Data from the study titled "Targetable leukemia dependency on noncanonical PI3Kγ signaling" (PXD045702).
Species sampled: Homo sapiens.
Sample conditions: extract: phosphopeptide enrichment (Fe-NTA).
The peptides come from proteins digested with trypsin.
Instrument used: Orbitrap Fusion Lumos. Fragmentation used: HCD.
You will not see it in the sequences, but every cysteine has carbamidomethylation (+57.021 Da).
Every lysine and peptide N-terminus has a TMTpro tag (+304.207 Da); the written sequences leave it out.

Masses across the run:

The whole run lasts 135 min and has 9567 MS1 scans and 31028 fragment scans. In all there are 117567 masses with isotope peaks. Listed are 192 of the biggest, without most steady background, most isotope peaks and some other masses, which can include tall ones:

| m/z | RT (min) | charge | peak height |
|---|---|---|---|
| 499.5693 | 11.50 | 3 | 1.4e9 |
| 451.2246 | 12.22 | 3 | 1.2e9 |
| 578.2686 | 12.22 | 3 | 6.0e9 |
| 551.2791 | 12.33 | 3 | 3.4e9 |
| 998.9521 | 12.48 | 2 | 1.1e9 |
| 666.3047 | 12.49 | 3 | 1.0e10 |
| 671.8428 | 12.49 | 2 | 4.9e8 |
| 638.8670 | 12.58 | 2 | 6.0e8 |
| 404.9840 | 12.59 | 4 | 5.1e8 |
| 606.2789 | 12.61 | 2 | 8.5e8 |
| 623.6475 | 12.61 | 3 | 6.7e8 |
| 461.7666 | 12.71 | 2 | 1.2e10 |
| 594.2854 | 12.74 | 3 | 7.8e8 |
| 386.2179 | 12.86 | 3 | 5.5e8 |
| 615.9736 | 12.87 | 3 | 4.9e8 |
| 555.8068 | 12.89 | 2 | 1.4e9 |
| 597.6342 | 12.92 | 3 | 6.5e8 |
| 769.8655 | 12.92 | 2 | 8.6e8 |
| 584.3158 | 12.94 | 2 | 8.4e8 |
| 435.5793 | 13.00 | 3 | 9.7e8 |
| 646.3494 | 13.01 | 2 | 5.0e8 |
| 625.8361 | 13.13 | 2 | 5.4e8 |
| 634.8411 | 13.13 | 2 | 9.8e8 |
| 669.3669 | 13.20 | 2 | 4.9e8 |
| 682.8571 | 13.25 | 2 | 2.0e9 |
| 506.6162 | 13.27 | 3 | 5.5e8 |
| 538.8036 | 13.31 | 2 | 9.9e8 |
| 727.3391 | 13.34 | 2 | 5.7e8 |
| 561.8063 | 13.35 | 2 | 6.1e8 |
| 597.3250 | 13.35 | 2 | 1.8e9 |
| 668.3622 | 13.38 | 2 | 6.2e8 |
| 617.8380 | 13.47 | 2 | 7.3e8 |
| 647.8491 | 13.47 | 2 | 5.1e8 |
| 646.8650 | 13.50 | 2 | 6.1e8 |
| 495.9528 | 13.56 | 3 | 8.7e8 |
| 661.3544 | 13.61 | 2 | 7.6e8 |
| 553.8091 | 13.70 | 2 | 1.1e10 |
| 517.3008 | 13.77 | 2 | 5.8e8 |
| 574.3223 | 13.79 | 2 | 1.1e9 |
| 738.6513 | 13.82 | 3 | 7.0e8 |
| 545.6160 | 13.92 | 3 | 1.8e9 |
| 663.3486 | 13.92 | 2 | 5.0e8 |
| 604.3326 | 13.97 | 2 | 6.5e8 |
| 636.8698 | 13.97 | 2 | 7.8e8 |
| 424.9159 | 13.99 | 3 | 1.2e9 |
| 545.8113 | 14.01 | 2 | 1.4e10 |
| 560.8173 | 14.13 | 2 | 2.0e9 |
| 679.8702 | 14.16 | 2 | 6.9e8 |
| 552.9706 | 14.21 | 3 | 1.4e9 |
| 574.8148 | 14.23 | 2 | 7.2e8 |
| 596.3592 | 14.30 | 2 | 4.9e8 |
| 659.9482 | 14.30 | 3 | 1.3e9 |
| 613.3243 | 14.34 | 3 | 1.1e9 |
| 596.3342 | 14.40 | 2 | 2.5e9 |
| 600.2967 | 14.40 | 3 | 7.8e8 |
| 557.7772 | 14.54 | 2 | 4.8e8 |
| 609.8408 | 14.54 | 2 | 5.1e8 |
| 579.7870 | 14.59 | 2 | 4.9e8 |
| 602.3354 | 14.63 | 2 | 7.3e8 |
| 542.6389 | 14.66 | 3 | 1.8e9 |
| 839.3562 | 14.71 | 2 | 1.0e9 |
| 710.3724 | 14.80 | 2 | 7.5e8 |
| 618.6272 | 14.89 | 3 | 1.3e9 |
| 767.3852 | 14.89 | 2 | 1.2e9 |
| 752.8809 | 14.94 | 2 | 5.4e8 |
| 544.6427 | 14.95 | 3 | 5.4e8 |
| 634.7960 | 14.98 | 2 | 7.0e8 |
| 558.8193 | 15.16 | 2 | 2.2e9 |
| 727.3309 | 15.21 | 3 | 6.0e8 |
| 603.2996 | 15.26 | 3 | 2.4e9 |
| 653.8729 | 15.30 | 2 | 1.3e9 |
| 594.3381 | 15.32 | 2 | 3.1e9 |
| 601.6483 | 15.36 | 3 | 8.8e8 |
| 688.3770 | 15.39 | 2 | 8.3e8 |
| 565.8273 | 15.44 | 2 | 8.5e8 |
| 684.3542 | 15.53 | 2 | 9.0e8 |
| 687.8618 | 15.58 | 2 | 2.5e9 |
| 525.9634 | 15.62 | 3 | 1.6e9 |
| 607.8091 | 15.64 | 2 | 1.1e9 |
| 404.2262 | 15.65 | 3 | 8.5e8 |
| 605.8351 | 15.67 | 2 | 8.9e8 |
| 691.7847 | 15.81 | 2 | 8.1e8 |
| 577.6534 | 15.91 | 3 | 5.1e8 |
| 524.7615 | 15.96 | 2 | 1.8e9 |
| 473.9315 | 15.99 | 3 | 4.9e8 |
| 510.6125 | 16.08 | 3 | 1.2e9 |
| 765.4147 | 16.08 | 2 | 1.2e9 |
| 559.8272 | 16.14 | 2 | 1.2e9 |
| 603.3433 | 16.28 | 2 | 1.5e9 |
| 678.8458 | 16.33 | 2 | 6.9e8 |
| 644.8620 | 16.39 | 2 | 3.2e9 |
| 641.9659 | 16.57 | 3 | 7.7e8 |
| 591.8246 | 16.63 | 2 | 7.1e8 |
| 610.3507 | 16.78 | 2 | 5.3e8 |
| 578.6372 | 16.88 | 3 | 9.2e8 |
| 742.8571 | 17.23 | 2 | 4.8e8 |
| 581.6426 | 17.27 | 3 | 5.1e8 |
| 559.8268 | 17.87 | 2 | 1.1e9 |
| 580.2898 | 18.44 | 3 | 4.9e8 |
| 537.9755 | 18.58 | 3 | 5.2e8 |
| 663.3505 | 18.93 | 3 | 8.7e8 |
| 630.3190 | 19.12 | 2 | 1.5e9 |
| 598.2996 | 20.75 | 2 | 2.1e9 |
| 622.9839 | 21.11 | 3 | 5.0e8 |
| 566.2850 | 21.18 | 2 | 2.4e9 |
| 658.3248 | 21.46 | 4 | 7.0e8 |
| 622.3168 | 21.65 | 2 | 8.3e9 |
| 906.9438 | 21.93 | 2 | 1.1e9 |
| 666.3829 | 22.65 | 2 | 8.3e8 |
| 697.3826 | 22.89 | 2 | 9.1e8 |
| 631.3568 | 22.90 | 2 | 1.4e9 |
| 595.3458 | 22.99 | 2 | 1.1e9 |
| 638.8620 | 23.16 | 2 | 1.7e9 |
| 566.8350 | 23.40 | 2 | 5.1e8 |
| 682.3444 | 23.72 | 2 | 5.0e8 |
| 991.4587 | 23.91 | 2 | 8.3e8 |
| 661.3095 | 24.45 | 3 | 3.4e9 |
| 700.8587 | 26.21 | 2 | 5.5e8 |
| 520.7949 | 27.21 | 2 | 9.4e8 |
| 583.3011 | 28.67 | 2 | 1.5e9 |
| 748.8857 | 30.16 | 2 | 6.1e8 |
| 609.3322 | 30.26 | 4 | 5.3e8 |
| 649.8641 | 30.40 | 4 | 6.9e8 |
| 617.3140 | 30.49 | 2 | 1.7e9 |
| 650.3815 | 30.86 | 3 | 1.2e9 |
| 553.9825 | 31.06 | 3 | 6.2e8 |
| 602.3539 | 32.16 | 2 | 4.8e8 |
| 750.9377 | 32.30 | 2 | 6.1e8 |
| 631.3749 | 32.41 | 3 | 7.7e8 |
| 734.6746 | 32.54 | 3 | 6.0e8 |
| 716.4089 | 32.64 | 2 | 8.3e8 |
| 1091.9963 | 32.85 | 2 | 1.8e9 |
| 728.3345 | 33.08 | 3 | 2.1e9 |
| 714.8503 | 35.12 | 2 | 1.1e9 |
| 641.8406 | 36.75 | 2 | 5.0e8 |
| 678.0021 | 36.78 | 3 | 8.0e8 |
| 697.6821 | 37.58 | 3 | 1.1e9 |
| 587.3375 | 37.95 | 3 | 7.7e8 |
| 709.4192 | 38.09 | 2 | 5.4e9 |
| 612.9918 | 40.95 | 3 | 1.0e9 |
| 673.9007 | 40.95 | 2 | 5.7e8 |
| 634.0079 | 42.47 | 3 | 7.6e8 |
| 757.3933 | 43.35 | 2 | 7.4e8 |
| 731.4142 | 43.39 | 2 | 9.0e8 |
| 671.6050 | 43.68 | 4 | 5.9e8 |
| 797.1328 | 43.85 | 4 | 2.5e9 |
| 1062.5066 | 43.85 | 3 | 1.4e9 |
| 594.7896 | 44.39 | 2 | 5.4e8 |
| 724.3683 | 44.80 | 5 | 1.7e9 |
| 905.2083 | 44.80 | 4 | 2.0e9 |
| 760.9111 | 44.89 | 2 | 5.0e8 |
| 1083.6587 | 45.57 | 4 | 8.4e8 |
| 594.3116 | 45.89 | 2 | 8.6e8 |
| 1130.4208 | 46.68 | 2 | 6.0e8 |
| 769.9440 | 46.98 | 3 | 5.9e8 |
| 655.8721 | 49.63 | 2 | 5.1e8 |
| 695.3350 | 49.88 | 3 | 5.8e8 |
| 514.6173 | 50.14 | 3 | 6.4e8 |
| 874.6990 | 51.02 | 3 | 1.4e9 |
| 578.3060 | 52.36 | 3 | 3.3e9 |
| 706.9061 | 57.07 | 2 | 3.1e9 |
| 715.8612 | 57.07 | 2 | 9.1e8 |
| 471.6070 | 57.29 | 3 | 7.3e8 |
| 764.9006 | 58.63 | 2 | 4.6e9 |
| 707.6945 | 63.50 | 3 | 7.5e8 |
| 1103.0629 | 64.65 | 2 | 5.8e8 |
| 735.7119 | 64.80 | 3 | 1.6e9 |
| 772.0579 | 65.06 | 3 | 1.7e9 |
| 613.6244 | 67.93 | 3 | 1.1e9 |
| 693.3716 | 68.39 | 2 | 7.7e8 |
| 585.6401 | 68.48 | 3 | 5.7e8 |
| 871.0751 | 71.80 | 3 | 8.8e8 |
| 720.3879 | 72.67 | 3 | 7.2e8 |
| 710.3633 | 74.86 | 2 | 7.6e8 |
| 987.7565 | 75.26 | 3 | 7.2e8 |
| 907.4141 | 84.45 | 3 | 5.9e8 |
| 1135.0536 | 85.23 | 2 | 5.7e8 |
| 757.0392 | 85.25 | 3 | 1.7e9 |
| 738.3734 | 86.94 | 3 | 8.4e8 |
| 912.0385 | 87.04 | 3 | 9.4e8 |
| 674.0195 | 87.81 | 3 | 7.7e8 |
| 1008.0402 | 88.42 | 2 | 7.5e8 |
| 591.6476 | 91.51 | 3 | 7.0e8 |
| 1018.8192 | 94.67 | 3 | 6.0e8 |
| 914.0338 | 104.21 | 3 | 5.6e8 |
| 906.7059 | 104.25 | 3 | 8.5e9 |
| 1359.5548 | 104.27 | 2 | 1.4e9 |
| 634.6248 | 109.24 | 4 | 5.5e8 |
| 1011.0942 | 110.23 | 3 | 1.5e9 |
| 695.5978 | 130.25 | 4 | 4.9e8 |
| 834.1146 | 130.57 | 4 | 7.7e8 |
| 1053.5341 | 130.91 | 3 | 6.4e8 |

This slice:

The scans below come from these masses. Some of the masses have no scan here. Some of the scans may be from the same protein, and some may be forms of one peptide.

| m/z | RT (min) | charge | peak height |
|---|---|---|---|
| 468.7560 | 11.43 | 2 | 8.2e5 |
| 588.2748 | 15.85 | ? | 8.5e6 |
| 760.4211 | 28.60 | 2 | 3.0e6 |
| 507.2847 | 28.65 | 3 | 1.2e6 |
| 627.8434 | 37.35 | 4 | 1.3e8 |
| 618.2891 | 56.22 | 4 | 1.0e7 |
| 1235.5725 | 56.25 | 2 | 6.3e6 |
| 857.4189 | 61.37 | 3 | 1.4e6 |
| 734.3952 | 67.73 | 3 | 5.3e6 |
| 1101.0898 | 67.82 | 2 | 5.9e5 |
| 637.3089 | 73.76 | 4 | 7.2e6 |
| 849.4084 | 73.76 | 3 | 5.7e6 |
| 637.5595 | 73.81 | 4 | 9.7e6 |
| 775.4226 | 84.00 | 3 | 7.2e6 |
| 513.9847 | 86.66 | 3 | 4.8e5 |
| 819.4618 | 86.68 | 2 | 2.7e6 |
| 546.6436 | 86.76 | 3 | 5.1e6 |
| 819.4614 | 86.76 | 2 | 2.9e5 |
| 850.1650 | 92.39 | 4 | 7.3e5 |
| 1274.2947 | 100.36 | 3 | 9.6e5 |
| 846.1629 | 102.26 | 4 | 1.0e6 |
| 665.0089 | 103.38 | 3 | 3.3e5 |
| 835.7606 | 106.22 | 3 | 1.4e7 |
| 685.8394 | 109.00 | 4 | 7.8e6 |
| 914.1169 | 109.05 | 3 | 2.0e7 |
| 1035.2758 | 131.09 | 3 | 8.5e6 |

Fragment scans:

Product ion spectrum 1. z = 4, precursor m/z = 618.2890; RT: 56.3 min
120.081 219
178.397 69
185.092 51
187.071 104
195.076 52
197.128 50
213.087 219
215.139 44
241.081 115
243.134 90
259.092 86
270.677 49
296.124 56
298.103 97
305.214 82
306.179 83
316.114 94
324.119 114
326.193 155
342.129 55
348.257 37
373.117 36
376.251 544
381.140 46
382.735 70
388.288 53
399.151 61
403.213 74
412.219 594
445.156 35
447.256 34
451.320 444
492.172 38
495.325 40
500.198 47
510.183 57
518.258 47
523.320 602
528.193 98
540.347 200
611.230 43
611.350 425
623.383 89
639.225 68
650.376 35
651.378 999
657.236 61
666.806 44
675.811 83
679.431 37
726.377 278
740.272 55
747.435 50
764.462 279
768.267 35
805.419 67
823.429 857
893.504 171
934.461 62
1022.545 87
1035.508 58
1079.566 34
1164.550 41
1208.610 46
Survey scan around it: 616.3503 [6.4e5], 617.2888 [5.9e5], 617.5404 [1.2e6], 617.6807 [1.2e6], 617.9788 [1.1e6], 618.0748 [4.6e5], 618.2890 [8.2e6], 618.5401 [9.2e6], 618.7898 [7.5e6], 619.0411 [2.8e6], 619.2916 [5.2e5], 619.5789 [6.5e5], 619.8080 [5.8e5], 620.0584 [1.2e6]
Candidate: AFQLEEGEET[+79.9663]EPDCK
Match probability: 0.99
Protein: Coilin (COIL, P38432)
Peak labels:
- 451.320: y1 +K
- 611.350: y2 +C
- 306.179: y2^2
- 726.377: y3 +D
- 823.429: y4 +P
- 412.219: y4^2
- 376.251: b1 +A
- 523.320: b2 +F
- 651.378: b3 +Q
- 764.462: b4 +L
- 893.504: b5 +E
- 1022.545: b6 +E
- 1079.566: b7 +G
- 1208.610: b8 +E
- 805.419: y4-H2O
- 403.213: y4-H2O^2
- 934.461: y5-H2O
- 1035.508: y6-H3PO4
- 518.258: y6-H3PO4^2
- 1164.550: y7-H3PO4
- 675.811: y9-H3PO4^2
- 747.435: b4-NH3
- 348.257: a1
- 495.325: a2
- 623.383: a3
- 185.092: int. PD-CO
- 187.071: int. EG
- 213.087: int. PD
- 215.139: int. LE-CO
- 241.081: int. EE-H2O
- 243.134: int. LE
- 259.092: int. EE
- 298.103: int. EEG-H2O
- 316.114: int. EEG
- 324.119: int. EPD-H2O
- 342.129: int. EPD
- 373.117: int. PDC
- 445.156: int. EEGE
- 120.081: imm(F)
- 305.214: intact tag

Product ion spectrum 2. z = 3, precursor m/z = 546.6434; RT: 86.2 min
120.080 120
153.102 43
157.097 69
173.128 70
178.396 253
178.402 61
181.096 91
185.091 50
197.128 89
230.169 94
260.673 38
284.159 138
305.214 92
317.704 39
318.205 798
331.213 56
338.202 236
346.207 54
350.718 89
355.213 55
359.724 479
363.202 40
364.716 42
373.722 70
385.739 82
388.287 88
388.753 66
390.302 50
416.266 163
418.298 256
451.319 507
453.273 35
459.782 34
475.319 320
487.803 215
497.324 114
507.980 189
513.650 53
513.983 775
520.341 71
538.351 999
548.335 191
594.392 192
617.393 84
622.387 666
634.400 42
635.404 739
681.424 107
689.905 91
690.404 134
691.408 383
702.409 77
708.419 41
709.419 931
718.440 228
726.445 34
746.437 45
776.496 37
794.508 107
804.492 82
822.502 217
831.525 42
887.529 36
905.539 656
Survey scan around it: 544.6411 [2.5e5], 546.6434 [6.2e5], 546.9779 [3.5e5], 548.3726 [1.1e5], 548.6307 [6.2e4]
Candidate: LGFSLT[+79.9663]PSK
Match probability: 0.99
Protein: Coilin (COIL, P38432)
Peak labels:
- 451.319: y1 +K
- 538.351: y2 +S
- 635.404: y3 +P
- 318.205: y3^2
- 418.298: b1 +L
- 475.319: b2 +G
- 622.387: b3 +F
- 709.419: b4 +S
- 822.502: b5 +L
- 520.341: y2-H2O
- 260.673: y2-H2O^2
- 617.393: y3-H2O
- 718.440: y4-H3PO4
- 359.724: y4-H3PO4^2
- 831.525: y5-H3PO4
- 416.266: y5-H3PO4^2
- 459.782: y6-H3PO4^2
- 691.408: b4-H2O
- 804.492: b5-H2O
- 905.539: b6-H3PO4
- 390.302: a1
- 594.392: a3
- 681.424: a4
- 794.508: a5
- 513.983: p-H3PO4^3
- 157.097: int. PS-CO
- 185.091: int. PS
- 120.080: imm(F)
- 305.214: intact tag

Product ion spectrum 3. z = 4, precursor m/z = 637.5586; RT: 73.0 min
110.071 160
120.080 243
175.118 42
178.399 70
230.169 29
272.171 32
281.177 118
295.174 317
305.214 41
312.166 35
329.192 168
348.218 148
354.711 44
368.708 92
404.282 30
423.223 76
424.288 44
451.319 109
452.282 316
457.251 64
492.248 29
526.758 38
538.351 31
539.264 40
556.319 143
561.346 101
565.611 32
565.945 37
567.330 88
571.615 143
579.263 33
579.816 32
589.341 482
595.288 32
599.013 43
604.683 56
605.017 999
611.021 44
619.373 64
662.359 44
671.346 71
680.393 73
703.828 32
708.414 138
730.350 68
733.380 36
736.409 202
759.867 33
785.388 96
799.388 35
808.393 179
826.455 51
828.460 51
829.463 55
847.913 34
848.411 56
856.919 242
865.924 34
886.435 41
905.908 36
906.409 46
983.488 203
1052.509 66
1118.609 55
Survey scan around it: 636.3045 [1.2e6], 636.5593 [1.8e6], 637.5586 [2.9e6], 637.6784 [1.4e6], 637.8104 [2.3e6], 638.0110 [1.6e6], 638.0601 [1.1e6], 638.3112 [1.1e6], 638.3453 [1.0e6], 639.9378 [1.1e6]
Candidate: FHFPPLDTHS[+79.9663]PTNDVQPGR picked at isotope +1
Match probability: 0.99
Protein: ETS translocation variant 3 (ETV3, P41162)
Peak labels:
- 175.118: y1 +R
- 329.192: y3 +PG
- 457.251: y4 +Q
- 556.319: y5 +V
- 671.346: y6 +D
- 785.388: y7 +N
- 886.435: y8 +T
- 983.488: y9 +P
- 492.248: y9^2
- 905.908: y16^2
- 452.282: b1 +F
- 589.341: b2 +H
- 295.174: b2^2
- 736.409: b3 +F
- 368.708: b3^2
- 579.816: b7^2
- 312.166: y3-NH3
- 1052.509: y10-H3PO4
- 526.758: y10-H3PO4^2
- 595.288: y11-H3PO4^2
- 759.867: y14-H3PO4^2
- 808.393: y15-H3PO4^2
- 856.919: y16-H3PO4^2
- 733.380: b10-H3PO4^2
- 424.288: a1
- 561.346: a2
- 708.414: a3
- 423.223: int. PPLD
- 110.071: imm(H)
- 120.080: imm(F)
- 305.214: intact tag
- 906.409: y16^2 M+1

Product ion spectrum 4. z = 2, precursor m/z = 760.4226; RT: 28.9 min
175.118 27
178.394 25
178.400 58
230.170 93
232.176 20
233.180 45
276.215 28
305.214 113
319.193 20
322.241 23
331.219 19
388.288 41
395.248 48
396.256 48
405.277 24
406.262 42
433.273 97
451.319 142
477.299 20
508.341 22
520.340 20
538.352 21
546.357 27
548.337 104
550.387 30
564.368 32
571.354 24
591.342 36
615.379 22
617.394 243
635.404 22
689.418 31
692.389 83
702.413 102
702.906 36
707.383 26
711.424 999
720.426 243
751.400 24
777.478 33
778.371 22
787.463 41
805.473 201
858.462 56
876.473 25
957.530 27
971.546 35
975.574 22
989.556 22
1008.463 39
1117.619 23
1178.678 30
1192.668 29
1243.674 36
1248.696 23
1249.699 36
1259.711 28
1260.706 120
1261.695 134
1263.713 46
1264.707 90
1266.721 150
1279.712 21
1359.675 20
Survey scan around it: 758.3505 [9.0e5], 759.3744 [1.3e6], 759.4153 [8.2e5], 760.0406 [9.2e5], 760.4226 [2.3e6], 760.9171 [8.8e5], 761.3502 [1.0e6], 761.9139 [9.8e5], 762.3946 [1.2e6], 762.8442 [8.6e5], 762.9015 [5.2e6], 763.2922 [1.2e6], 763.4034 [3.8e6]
Candidate: TANTLPS[+79.9663]K
Match probability: 0.95
Protein: Interleukin-1 receptor-associated kinase 4 (IRAK4, Q9NWZ3)
Peak labels:
- 451.319: y1 +K
- 406.262: b1 +T
- 477.299: b2 +A
- 591.342: b3 +N
- 692.389: b4 +T
- 805.473: b5 +L
- 520.340: y2-H3PO4
- 617.394: y3-H3PO4
- 787.463: b5-H2O
- 971.546: b7-H3PO4
- 777.478: a5
- 305.214: intact tag

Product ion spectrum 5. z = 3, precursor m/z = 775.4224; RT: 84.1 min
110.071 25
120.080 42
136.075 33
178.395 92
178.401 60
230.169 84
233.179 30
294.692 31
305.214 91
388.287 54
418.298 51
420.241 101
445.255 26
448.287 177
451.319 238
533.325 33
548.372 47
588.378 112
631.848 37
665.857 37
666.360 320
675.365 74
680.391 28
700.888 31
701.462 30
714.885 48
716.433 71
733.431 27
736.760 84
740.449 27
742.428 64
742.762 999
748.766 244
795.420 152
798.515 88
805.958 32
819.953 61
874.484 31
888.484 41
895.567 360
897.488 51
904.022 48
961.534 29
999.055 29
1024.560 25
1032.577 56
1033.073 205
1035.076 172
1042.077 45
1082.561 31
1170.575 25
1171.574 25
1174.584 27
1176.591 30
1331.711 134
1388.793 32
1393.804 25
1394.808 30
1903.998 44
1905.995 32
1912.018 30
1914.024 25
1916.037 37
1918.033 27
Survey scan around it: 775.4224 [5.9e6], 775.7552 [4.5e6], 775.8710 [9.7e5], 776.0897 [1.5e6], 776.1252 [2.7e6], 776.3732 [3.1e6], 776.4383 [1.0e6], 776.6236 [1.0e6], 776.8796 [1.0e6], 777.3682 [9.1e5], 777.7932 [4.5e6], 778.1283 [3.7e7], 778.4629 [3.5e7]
Candidate: DLT[+79.9663]KGRS[+79.9663]LSFK
Match probability: 0.40
Could also be: other (confidence 0.60)
Protein: Probable phospholipid-transporting ATPase IIB (ATP9B, O43861), if the peptide is right
Peak labels:
- 451.319: y1 +K
- 798.515: y4 +LSF
- 805.958: y8^2
- 420.241: b1 +D
- 533.325: b2 +L
- 680.391: b6^2
- 904.022: y10-H3PO4^2
- 714.885: b7-H3PO4^2
- 888.484: b10-H3PO4^2
- 742.762: p-H3PO4^3
- 120.080: imm(F)
- 305.214: intact tag

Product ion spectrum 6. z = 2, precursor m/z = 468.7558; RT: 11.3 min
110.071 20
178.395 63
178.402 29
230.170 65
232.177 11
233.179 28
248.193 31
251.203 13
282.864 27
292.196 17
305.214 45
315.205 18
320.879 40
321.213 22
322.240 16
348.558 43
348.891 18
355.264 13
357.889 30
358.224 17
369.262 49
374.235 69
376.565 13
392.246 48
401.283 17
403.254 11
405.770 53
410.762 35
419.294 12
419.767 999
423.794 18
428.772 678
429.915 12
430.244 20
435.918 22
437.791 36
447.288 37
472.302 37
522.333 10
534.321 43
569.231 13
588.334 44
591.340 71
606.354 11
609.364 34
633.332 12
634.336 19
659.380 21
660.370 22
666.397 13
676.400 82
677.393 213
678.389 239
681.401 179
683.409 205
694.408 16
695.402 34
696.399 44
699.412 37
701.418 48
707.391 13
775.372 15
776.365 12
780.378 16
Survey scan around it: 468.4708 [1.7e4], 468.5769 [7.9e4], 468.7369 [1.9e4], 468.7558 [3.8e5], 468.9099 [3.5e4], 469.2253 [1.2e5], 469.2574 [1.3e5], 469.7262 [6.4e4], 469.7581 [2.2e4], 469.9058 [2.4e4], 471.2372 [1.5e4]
Candidate: not identified

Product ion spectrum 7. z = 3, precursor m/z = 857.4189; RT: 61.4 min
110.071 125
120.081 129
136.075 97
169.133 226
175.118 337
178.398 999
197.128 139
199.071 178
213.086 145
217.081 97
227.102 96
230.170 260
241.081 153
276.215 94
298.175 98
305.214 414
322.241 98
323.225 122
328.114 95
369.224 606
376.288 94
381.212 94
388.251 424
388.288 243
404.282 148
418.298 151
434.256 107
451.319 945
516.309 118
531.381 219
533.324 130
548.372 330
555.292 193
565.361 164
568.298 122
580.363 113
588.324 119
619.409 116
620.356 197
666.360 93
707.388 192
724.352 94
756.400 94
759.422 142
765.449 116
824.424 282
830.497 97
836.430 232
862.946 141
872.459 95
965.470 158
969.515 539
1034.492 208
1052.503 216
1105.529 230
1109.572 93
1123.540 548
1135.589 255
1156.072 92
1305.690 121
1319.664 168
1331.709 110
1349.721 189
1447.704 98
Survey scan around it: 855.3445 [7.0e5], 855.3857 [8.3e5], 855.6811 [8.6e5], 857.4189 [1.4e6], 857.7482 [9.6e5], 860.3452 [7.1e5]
Candidate: VESSEESAPVTT[+79.9663]PTMASIPPR
Match probability: 0.90
Could also be: VESSEESAPVT[+79.9663]TPTMASIPPR (confidence 0.10)
Protein: ETS translocation variant 3 (ETV3, P41162)
Peak labels, taking the likeliest candidate:
- 175.118: y1 +R
- 369.224: y3 +PP
- 872.459: y8
- 969.515: y9 +P
- 1447.704: y13
- 724.352: y13^2
- 404.282: b1 +V
- 533.324: b2 +E
- 620.356: b3 +S
- 707.388: b4 +S
- 836.430: b5 +E
- 965.470: b6 +E
- 1052.503: b7 +S
- 1123.540: b8 +A
- 1319.664: b10 +PV
- 1349.721: y13-H3PO4
- 1034.492: b7-H2O
- 1105.529: b8-H2O
- 376.288: a1
- 298.175: int. PVT
- 305.214: intact tag

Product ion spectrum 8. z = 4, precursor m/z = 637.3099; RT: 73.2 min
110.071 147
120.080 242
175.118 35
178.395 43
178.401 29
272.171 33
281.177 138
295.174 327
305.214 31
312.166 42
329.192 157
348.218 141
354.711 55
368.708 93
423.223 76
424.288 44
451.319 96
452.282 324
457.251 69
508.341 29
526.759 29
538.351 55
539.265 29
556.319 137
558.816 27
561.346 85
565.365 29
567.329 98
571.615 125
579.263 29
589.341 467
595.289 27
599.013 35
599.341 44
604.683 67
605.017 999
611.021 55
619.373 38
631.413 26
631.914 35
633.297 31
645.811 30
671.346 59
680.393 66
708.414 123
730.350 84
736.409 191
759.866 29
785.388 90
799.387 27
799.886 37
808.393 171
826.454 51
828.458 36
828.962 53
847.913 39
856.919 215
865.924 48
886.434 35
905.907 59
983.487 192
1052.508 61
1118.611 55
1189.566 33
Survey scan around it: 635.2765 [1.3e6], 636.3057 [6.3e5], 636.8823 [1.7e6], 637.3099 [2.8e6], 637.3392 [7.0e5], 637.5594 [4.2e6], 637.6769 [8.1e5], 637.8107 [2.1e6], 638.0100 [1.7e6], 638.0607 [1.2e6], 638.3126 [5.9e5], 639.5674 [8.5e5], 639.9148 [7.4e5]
Candidate: FHFPPLDTHS[+79.9663]PTNDVQPGR
Match probability: 0.99
Protein: ETS translocation variant 3 (ETV3, P41162)
Peak labels:
- 175.118: y1 +R
- 329.192: y3 +PG
- 457.251: y4 +Q
- 556.319: y5 +V
- 671.346: y6 +D
- 785.388: y7 +N
- 886.434: y8 +T
- 983.487: y9 +P
- 905.907: y16^2
- 452.282: b1 +F
- 589.341: b2 +H
- 295.174: b2^2
- 736.409: b3 +F
- 368.708: b3^2
- 312.166: y3-NH3
- 1052.508: y10-H3PO4
- 526.759: y10-H3PO4^2
- 1189.566: y11-H3PO4
- 595.289: y11-H3PO4^2
- 645.811: y12-H3PO4^2
- 759.866: y14-H3PO4^2
- 808.393: y15-H3PO4^2
- 856.919: y16-H3PO4^2
- 424.288: a1
- 561.346: a2
- 708.414: a3
- 423.223: int. PPLD
- 110.071: imm(H)
- 120.080: imm(F)
- 305.214: intact tag

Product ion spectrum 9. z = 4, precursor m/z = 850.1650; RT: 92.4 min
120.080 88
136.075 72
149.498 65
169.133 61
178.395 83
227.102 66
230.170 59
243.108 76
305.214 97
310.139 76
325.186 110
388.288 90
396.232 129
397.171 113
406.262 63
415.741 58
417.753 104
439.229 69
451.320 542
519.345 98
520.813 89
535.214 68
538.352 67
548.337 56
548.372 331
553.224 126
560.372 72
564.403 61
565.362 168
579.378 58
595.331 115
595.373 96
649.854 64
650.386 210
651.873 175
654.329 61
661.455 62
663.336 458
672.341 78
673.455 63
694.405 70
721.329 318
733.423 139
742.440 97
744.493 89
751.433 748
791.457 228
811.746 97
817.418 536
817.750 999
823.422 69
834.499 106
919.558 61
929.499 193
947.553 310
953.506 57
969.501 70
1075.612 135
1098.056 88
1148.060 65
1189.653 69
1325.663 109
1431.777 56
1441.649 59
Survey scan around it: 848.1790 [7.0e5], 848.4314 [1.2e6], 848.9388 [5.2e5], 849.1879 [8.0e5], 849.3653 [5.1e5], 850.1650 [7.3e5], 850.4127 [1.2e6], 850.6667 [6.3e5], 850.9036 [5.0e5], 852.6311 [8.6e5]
Candidate: TLMTPVQNLEQSYM[+15.9949]PPDSSS[+79.9663]PENK
Match probability: 0.60
Could also be: TLMTPVQNLEQSYM[+15.9949]PPDS[+79.9663]SSPENK (confidence 0.15); TLMTPVQNLEQSYM[+15.9949]PPDSS[+79.9663]SPENK (confidence 0.15)
Protein: Interleukin-1 receptor-associated kinase 4 (IRAK4, Q9NWZ3)
Peak labels, taking the likeliest candidate:
- 451.320: y1 +K
- 565.362: y2 +N
- 694.405: y3 +E
- 791.457: y4 +P
- 396.232: y4^2
- 1441.649: y10
- 721.329: y10^2
- 406.262: b1 +T
- 519.345: b2 +L
- 650.386: b3 +M
- 751.433: b4 +T
- 947.553: b6 +PV
- 1075.612: b7 +Q
- 1189.653: b8 +N
- 1431.777: b10 +LE
- 548.337: y2-NH3
- 672.341: y10-H3PO4^2
- 733.423: b4-H2O
- 919.558: a6
- 310.139: int. PPD
- 325.186: int. PVQ
- 397.171: int. PPDS
- 439.229: int. PVQN
- 136.075: imm(Y)
- 305.214: intact tag

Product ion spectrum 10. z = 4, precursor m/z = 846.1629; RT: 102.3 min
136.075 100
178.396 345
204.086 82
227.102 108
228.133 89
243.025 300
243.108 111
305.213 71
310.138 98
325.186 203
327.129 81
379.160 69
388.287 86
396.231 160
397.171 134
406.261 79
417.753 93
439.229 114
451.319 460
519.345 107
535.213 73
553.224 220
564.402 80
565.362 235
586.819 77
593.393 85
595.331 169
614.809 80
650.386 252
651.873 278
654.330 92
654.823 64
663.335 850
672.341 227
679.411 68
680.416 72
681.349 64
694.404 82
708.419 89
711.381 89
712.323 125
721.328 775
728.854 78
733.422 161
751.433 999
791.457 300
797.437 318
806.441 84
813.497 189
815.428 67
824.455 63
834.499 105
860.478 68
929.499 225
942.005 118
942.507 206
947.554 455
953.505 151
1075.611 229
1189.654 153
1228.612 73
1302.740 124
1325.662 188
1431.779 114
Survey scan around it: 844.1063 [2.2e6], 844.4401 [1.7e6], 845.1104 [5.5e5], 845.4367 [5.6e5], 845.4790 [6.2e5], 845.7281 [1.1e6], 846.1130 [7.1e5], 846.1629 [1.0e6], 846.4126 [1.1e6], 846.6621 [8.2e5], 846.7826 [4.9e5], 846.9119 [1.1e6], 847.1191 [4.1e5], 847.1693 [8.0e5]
Candidate: TLMTPVQNLEQSYMPPDSSS[+79.9663]PENK
Match probability: 0.90
Could also be: TLMTPVQNLEQSYMPPDS[+79.9663]SSPENK (confidence 0.05)
Protein: Interleukin-1 receptor-associated kinase 4 (IRAK4, Q9NWZ3)
Peak labels, taking the likeliest candidate:
- 451.319: y1 +K
- 565.362: y2 +N
- 694.404: y3 +E
- 791.457: y4 +P
- 396.231: y4^2
- 721.328: y10^2
- 406.261: b1 +T
- 519.345: b2 +L
- 650.386: b3 +M
- 751.433: b4 +T
- 947.554: b6 +PV
- 1075.611: b7 +Q
- 1189.654: b8 +N
- 1302.740: b9 +L
- 1431.779: b10 +E
- 860.478: y5-H3PO4
- 672.341: y10-H3PO4^2
- 712.323: y10-H2O^2
- 733.422: b4-H2O
- 227.102: int. PE
- 228.133: int. VQ
- 243.108: int. QN
- 310.138: int. PPD
- 325.186: int. PVQ
- 379.160: int. QSY
- 397.171: int. PPDS
- 439.229: int. PVQN
- 136.075: imm(Y)
- 305.213: intact tag

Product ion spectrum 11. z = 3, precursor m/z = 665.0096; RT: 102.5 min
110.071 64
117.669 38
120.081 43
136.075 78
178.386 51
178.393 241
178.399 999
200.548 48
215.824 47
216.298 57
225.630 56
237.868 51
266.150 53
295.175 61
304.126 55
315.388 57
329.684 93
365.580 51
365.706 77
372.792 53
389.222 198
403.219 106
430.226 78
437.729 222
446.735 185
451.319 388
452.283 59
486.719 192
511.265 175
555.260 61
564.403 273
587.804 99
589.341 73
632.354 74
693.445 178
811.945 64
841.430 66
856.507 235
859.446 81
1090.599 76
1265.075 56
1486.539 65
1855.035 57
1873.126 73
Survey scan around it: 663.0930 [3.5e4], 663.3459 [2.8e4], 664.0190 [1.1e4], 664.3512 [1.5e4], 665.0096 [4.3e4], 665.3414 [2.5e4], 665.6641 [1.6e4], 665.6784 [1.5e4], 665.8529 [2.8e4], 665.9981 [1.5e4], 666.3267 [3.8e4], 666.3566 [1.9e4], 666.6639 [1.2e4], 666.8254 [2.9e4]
Candidate: FHS[+79.9663]FSFYELK
Match probability: 0.99
Protein: Interleukin-1 receptor-associated kinase 4 (IRAK4, Q9NWZ3)
Peak labels:
- 451.319: y1 +K
- 564.403: y2 +L
- 693.445: y3 +E
- 856.507: y4 +Y
- 1090.599: y6 +SF
- 452.283: b1 +F
- 589.341: b2 +H
- 295.175: b2^2
- 329.684: b3-H3PO4^2
- 403.219: b4-H3PO4^2
- 446.735: b5-H3PO4^2
- 486.719: b5-H2O^2
- 632.354: p-H3PO4^3
- 110.071: imm(H)
- 120.081: imm(F)
- 136.075: imm(Y)

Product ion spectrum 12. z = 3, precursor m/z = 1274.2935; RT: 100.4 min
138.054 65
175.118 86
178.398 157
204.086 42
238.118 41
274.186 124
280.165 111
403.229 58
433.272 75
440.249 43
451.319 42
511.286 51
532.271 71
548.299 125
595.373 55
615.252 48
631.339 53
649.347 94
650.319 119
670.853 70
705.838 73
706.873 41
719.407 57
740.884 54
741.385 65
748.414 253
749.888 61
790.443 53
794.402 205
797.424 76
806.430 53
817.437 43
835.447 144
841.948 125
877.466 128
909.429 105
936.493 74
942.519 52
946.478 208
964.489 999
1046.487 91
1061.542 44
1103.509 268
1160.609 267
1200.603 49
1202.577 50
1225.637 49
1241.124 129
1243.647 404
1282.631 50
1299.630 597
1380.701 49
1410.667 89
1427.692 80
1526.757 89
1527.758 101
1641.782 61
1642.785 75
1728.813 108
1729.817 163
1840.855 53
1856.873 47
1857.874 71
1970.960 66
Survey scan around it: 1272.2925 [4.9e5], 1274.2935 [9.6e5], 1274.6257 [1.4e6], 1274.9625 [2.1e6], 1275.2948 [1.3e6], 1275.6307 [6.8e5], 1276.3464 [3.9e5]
Candidate: QDTVSEPVT[+79.9663]PASLAALQSDVQPVGHDYVEEVR
Match probability: 0.95
Protein: Zinc finger RNA-binding protein (ZFR, Q96KR1)
Peak labels:
- 175.118: y1 +R
- 274.186: y2 +V
- 403.229: y3 +E
- 532.271: y4 +E
- 631.339: y5 +V
- 794.402: y6 +Y
- 909.429: y7 +D
- 1046.487: y8 +H
- 1103.509: y9 +G
- 1202.577: y10 +V
- 1299.630: y11 +P
- 650.319: y11^2
- 1427.692: y12 +Q
- 1526.757: y13 +V
- 1641.782: y14 +D
- 1728.813: y15 +S
- 1856.873: y16 +Q
- 433.272: b1 +Q
- 548.299: b2 +D
- 649.347: b3 +T
- 748.414: b4 +V
- 835.447: b5 +S
- 964.489: b6 +E
- 1061.542: b7 +P
- 1160.609: b8 +V
- 1410.667: y12-NH3
- 705.838: y12-NH3^2
- 817.437: b5-H2O
- 946.478: b6-H2O
- 1243.647: b9-H3PO4
- 936.493: a6
- 440.249: int. PASLA
- 511.286: int. PASLAA
- 1527.758: y13 M+1
- 1642.785: y14 M+1
- 1729.817: y15 M+1
- 1857.874: y16 M+1

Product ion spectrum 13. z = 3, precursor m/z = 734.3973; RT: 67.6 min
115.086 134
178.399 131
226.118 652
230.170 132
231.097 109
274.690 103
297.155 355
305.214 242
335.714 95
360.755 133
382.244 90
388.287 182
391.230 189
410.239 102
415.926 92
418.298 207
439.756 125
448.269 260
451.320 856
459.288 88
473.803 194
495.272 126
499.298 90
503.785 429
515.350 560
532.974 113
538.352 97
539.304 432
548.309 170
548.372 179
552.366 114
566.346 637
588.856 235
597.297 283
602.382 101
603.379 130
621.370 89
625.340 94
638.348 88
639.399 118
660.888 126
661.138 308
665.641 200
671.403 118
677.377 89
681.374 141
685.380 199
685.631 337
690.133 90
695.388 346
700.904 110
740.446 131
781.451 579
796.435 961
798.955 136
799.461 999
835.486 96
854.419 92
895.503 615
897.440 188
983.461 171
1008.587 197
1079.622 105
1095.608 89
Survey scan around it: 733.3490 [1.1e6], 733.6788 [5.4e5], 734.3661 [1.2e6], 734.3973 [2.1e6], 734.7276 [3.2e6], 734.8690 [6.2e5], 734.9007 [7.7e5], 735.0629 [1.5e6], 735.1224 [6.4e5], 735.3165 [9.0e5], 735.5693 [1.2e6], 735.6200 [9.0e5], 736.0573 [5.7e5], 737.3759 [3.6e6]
Candidate: PLSS[+79.9663]QPQAIVTEDK
Match probability: 0.98
Protein: DNA mismatch repair protein Mlh1 (MLH1, P40692)
Peak labels:
- 451.320: y1 +K
- 566.346: y2 +D
- 695.388: y3 +E
- 796.435: y4 +T
- 895.503: y5 +V
- 1008.587: y6 +I
- 1079.622: y7 +A
- 515.350: b2 +PL
- 602.382: b3 +S
- 897.440: b5 +S[+79.9663]Q
- 677.377: y3-H2O
- 671.403: b4-H3PO4
- 799.461: b5-H3PO4
- 1095.608: b8-H3PO4
- 297.155: int. PQA
- 410.239: int. PQAI
- 305.214: intact tag

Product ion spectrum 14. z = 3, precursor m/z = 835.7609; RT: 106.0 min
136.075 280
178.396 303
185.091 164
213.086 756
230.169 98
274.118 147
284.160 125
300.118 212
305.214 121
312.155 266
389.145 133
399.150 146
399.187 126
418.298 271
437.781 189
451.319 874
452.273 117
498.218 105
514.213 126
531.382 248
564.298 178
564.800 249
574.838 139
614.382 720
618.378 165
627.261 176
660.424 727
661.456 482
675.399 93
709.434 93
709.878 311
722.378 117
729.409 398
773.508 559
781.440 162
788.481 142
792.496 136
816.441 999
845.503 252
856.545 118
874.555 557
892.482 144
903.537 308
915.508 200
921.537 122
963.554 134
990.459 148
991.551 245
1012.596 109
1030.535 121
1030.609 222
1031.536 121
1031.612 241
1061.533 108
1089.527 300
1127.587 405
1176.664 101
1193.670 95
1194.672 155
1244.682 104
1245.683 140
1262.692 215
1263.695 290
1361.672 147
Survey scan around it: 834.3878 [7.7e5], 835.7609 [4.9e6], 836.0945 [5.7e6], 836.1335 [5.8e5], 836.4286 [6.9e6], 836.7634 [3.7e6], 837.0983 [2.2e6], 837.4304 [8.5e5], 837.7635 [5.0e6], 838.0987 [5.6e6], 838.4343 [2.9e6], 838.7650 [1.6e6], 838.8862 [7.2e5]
Candidate: LLELTSS[+79.9663]YSPDVSDYK
Match probability: 0.50
Could also be: LLELTS[+79.9663]SYSPDVSDYK (confidence 0.35); LLELTSSYS[+79.9663]PDVSDYK (confidence 0.15)
Protein: Coilin (COIL, P38432)
Peak labels, taking the likeliest candidate:
- 451.319: y1 +K
- 614.382: y2 +Y
- 729.409: y3 +D
- 816.441: y4 +S
- 915.508: y5 +V
- 1030.535: y6 +D
- 1127.587: y7 +P
- 564.298: y7^2
- 418.298: b1 +L
- 531.382: b2 +L
- 660.424: b3 +E
- 773.508: b4 +L
- 874.555: b5 +T
- 856.545: b5-H2O
- 1030.609: b7-H3PO4
- 1193.670: b8-H3PO4
- 185.091: int. SP
- 213.086: int. PD
- 300.118: int. SPD
- 312.155: int. PDV
- 399.187: int. SPDV
- 514.213: int. PDVSD
- 136.075: imm(Y)
- 305.214: intact tag
- 564.800: y7^2 M+1
- 1031.536: y6 M+1
- 1031.612: b7-H3PO4 M+1

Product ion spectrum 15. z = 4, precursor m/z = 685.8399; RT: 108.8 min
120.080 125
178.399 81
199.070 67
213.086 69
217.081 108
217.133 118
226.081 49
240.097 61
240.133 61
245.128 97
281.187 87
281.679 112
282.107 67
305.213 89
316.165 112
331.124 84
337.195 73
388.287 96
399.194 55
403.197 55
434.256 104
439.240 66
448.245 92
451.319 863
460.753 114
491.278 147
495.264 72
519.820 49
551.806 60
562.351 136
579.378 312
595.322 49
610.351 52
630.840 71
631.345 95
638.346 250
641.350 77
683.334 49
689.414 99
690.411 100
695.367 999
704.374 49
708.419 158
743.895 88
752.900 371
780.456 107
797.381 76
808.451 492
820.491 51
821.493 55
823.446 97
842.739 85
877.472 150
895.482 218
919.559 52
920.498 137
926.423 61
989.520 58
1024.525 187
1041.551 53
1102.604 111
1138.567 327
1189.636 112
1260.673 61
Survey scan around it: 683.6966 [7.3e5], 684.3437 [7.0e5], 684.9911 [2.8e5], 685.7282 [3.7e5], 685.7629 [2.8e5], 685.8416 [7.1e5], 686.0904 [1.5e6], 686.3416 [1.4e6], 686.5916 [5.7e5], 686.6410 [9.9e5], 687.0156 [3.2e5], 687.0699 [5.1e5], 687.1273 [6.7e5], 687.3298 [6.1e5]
Candidate: EGFGLSENPFASLS[+79.9663]PDEQK
Match probability: 0.99
Protein: Nucleoporin NUP42 (NUP42, O15504)
Peak labels:
- 451.319: y1 +K
- 579.378: y2 +Q
- 708.419: y3 +E
- 823.446: y4 +D
- 920.498: y5 +P
- 460.753: y5^2
- 434.256: b1 +E
- 491.278: b2 +G
- 638.346: b3 +F
- 695.367: b4 +G
- 808.451: b5 +L
- 895.482: b6 +S
- 1024.525: b7 +E
- 1138.567: b8 +N
- 562.351: y2-NH3
- 281.679: y2-NH3^2
- 690.411: y3-H2O
- 989.520: y6-H3PO4
- 495.264: y6-H3PO4^2
- 1102.604: y7-H3PO4
- 551.806: y7-H3PO4^2
- 1189.636: y8-H3PO4
- 595.322: y8-H3PO4^2
- 1260.673: y9-H3PO4
- 630.840: y9-H3PO4^2
- 704.374: y10-H3PO4^2
- 752.900: y11-H3PO4^2
- 877.472: b6-H2O
- 610.351: a3
- 780.456: a5
- 199.070: int. SE-H2O
- 213.086: int. PD
- 217.081: int. SE
- 217.133: int. PF-CO
- 245.128: int. PF
- 316.165: int. PFA
- 331.124: int. SEN
- 403.197: int. PFAS
- 120.080: imm(F)
- 305.213: intact tag
- 631.345: y9-H3PO4^2 M+1

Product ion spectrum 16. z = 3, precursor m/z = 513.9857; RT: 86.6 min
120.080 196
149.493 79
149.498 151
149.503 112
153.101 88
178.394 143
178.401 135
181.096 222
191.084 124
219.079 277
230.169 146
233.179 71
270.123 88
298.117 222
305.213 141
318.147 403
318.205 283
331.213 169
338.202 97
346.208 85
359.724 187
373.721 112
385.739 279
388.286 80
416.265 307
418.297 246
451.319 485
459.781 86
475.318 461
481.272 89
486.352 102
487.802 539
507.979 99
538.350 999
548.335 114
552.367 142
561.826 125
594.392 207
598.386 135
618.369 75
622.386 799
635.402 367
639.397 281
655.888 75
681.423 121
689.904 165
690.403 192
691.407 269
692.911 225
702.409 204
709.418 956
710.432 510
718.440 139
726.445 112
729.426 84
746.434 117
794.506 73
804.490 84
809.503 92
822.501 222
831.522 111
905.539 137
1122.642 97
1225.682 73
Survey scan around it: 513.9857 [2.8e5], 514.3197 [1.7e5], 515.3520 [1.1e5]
Relative to scan 2, the neutral mass is about 97.97 Da lighter. Recurring here: that scan's b2, b3, b4, b5, y1, y2, y3 and y3^2.
Candidate: LGFSLT[-18.0106]PSK
Match probability: 0.90
Protein: Coilin (COIL, P38432)
Peak labels:
- 451.319: y1 +K
- 538.350: y2 +S
- 635.402: y3 +P
- 318.205: y3^2
- 718.440: y4 +T[-18.0106]
- 359.724: y4^2
- 831.522: y5 +L
- 416.265: y5^2
- 459.781: y6^2 +S
- 1122.642: y8 +GF
- 561.826: y8^2
- 418.297: b1 +L
- 475.318: b2 +G
- 622.386: b3 +F
- 709.418: b4 +S
- 822.501: b5 +L
- 905.539: b6 +T[-18.0106]
- 691.407: b4-H2O
- 804.490: b5-H2O
- 594.392: a3
- 681.423: a4
- 794.506: a5
- 507.979: p-H2O^3
- 153.101: int. T[-18.0106]P-CO
- 181.096: int. T[-18.0106]P
- 120.080: imm(F)
- 305.213: intact tag

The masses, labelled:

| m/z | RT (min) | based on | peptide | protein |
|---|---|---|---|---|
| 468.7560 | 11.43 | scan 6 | no label | - |
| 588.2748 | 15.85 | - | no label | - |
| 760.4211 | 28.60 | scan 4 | TANTLPS[+79.9663]K | IRAK4 |
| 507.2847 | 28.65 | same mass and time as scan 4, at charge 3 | TANTLPS[+79.9663]K | IRAK4 |
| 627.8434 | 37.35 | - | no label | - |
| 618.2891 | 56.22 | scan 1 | AFQLEEGEET[+79.9663]EPDCK | COIL |
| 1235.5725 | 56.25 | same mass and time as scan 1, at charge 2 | AFQLEEGEET[+79.9663]EPDCK | COIL |
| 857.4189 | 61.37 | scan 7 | VESSEESAPVTT[+79.9663]PTMASIPPR (site uncertain) | ETV3 |
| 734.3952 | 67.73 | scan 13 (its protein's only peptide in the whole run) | PLSS[+79.9663]QPQAIVTEDK | MLH1 (rests on one peptide) |
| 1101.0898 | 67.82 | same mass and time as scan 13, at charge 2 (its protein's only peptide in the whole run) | PLSS[+79.9663]QPQAIVTEDK | MLH1 (rests on one peptide) |
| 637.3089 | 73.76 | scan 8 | FHFPPLDTHS[+79.9663]PTNDVQPGR | ETV3 |
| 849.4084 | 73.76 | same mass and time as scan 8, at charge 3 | FHFPPLDTHS[+79.9663]PTNDVQPGR | ETV3 |
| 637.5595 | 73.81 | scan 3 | FHFPPLDTHS[+79.9663]PTNDVQPGR picked at isotope +1 | ETV3 |
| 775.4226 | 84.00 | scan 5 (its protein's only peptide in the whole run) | DLT[+79.9663]KGRS[+79.9663]LSFK (only a guess) | ATP9B, if the peptide is right (rests on one peptide) |
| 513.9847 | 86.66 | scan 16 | LGFSLT[-18.0106]PSK | COIL |
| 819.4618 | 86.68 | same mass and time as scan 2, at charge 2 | LGFSLT[+79.9663]PSK | COIL |
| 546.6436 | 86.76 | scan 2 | LGFSLT[+79.9663]PSK | COIL |
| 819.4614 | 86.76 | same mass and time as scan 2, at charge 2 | LGFSLT[+79.9663]PSK | COIL |
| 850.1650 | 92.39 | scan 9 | TLMTPVQNLEQSYM[+15.9949]PPDSSS[+79.9663]PENK (site uncertain) | IRAK4 |
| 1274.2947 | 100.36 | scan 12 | QDTVSEPVT[+79.9663]PASLAALQSDVQPVGHDYVEEVR | ZFR |
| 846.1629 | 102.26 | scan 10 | TLMTPVQNLEQSYMPPDSSS[+79.9663]PENK (site uncertain) | IRAK4 |
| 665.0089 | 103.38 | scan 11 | FHS[+79.9663]FSFYELK | IRAK4 |
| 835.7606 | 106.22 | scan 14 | LLELTSS[+79.9663]YSPDVSDYK (site uncertain) | COIL |
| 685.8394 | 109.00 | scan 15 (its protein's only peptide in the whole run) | EGFGLSENPFASLS[+79.9663]PDEQK | NUP42 (rests on one peptide) |
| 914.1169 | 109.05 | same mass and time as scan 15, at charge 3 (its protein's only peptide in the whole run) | EGFGLSENPFASLS[+79.9663]PDEQK | NUP42 (rests on one peptide) |
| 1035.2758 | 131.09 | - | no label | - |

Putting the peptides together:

- Scans 1, 2, 14 and 16: 3 peptides of Coilin (COIL, P38432). These scans cover residues 113-127, 298-306 and 481-496 of its 576 residues.
- Scans 3, 7 and 8: 2 peptides of ETS translocation variant 3 (ETV3, P41162). These scans cover residues 150-168 and 359-379 of its 512 residues.
- Scans 4, 9, 10 and 11: 3 peptides of Interleukin-1 receptor-associated kinase 4 (IRAK4, Q9NWZ3). These scans cover residues 108-115, 133-156 and 165-174 of its 460 residues.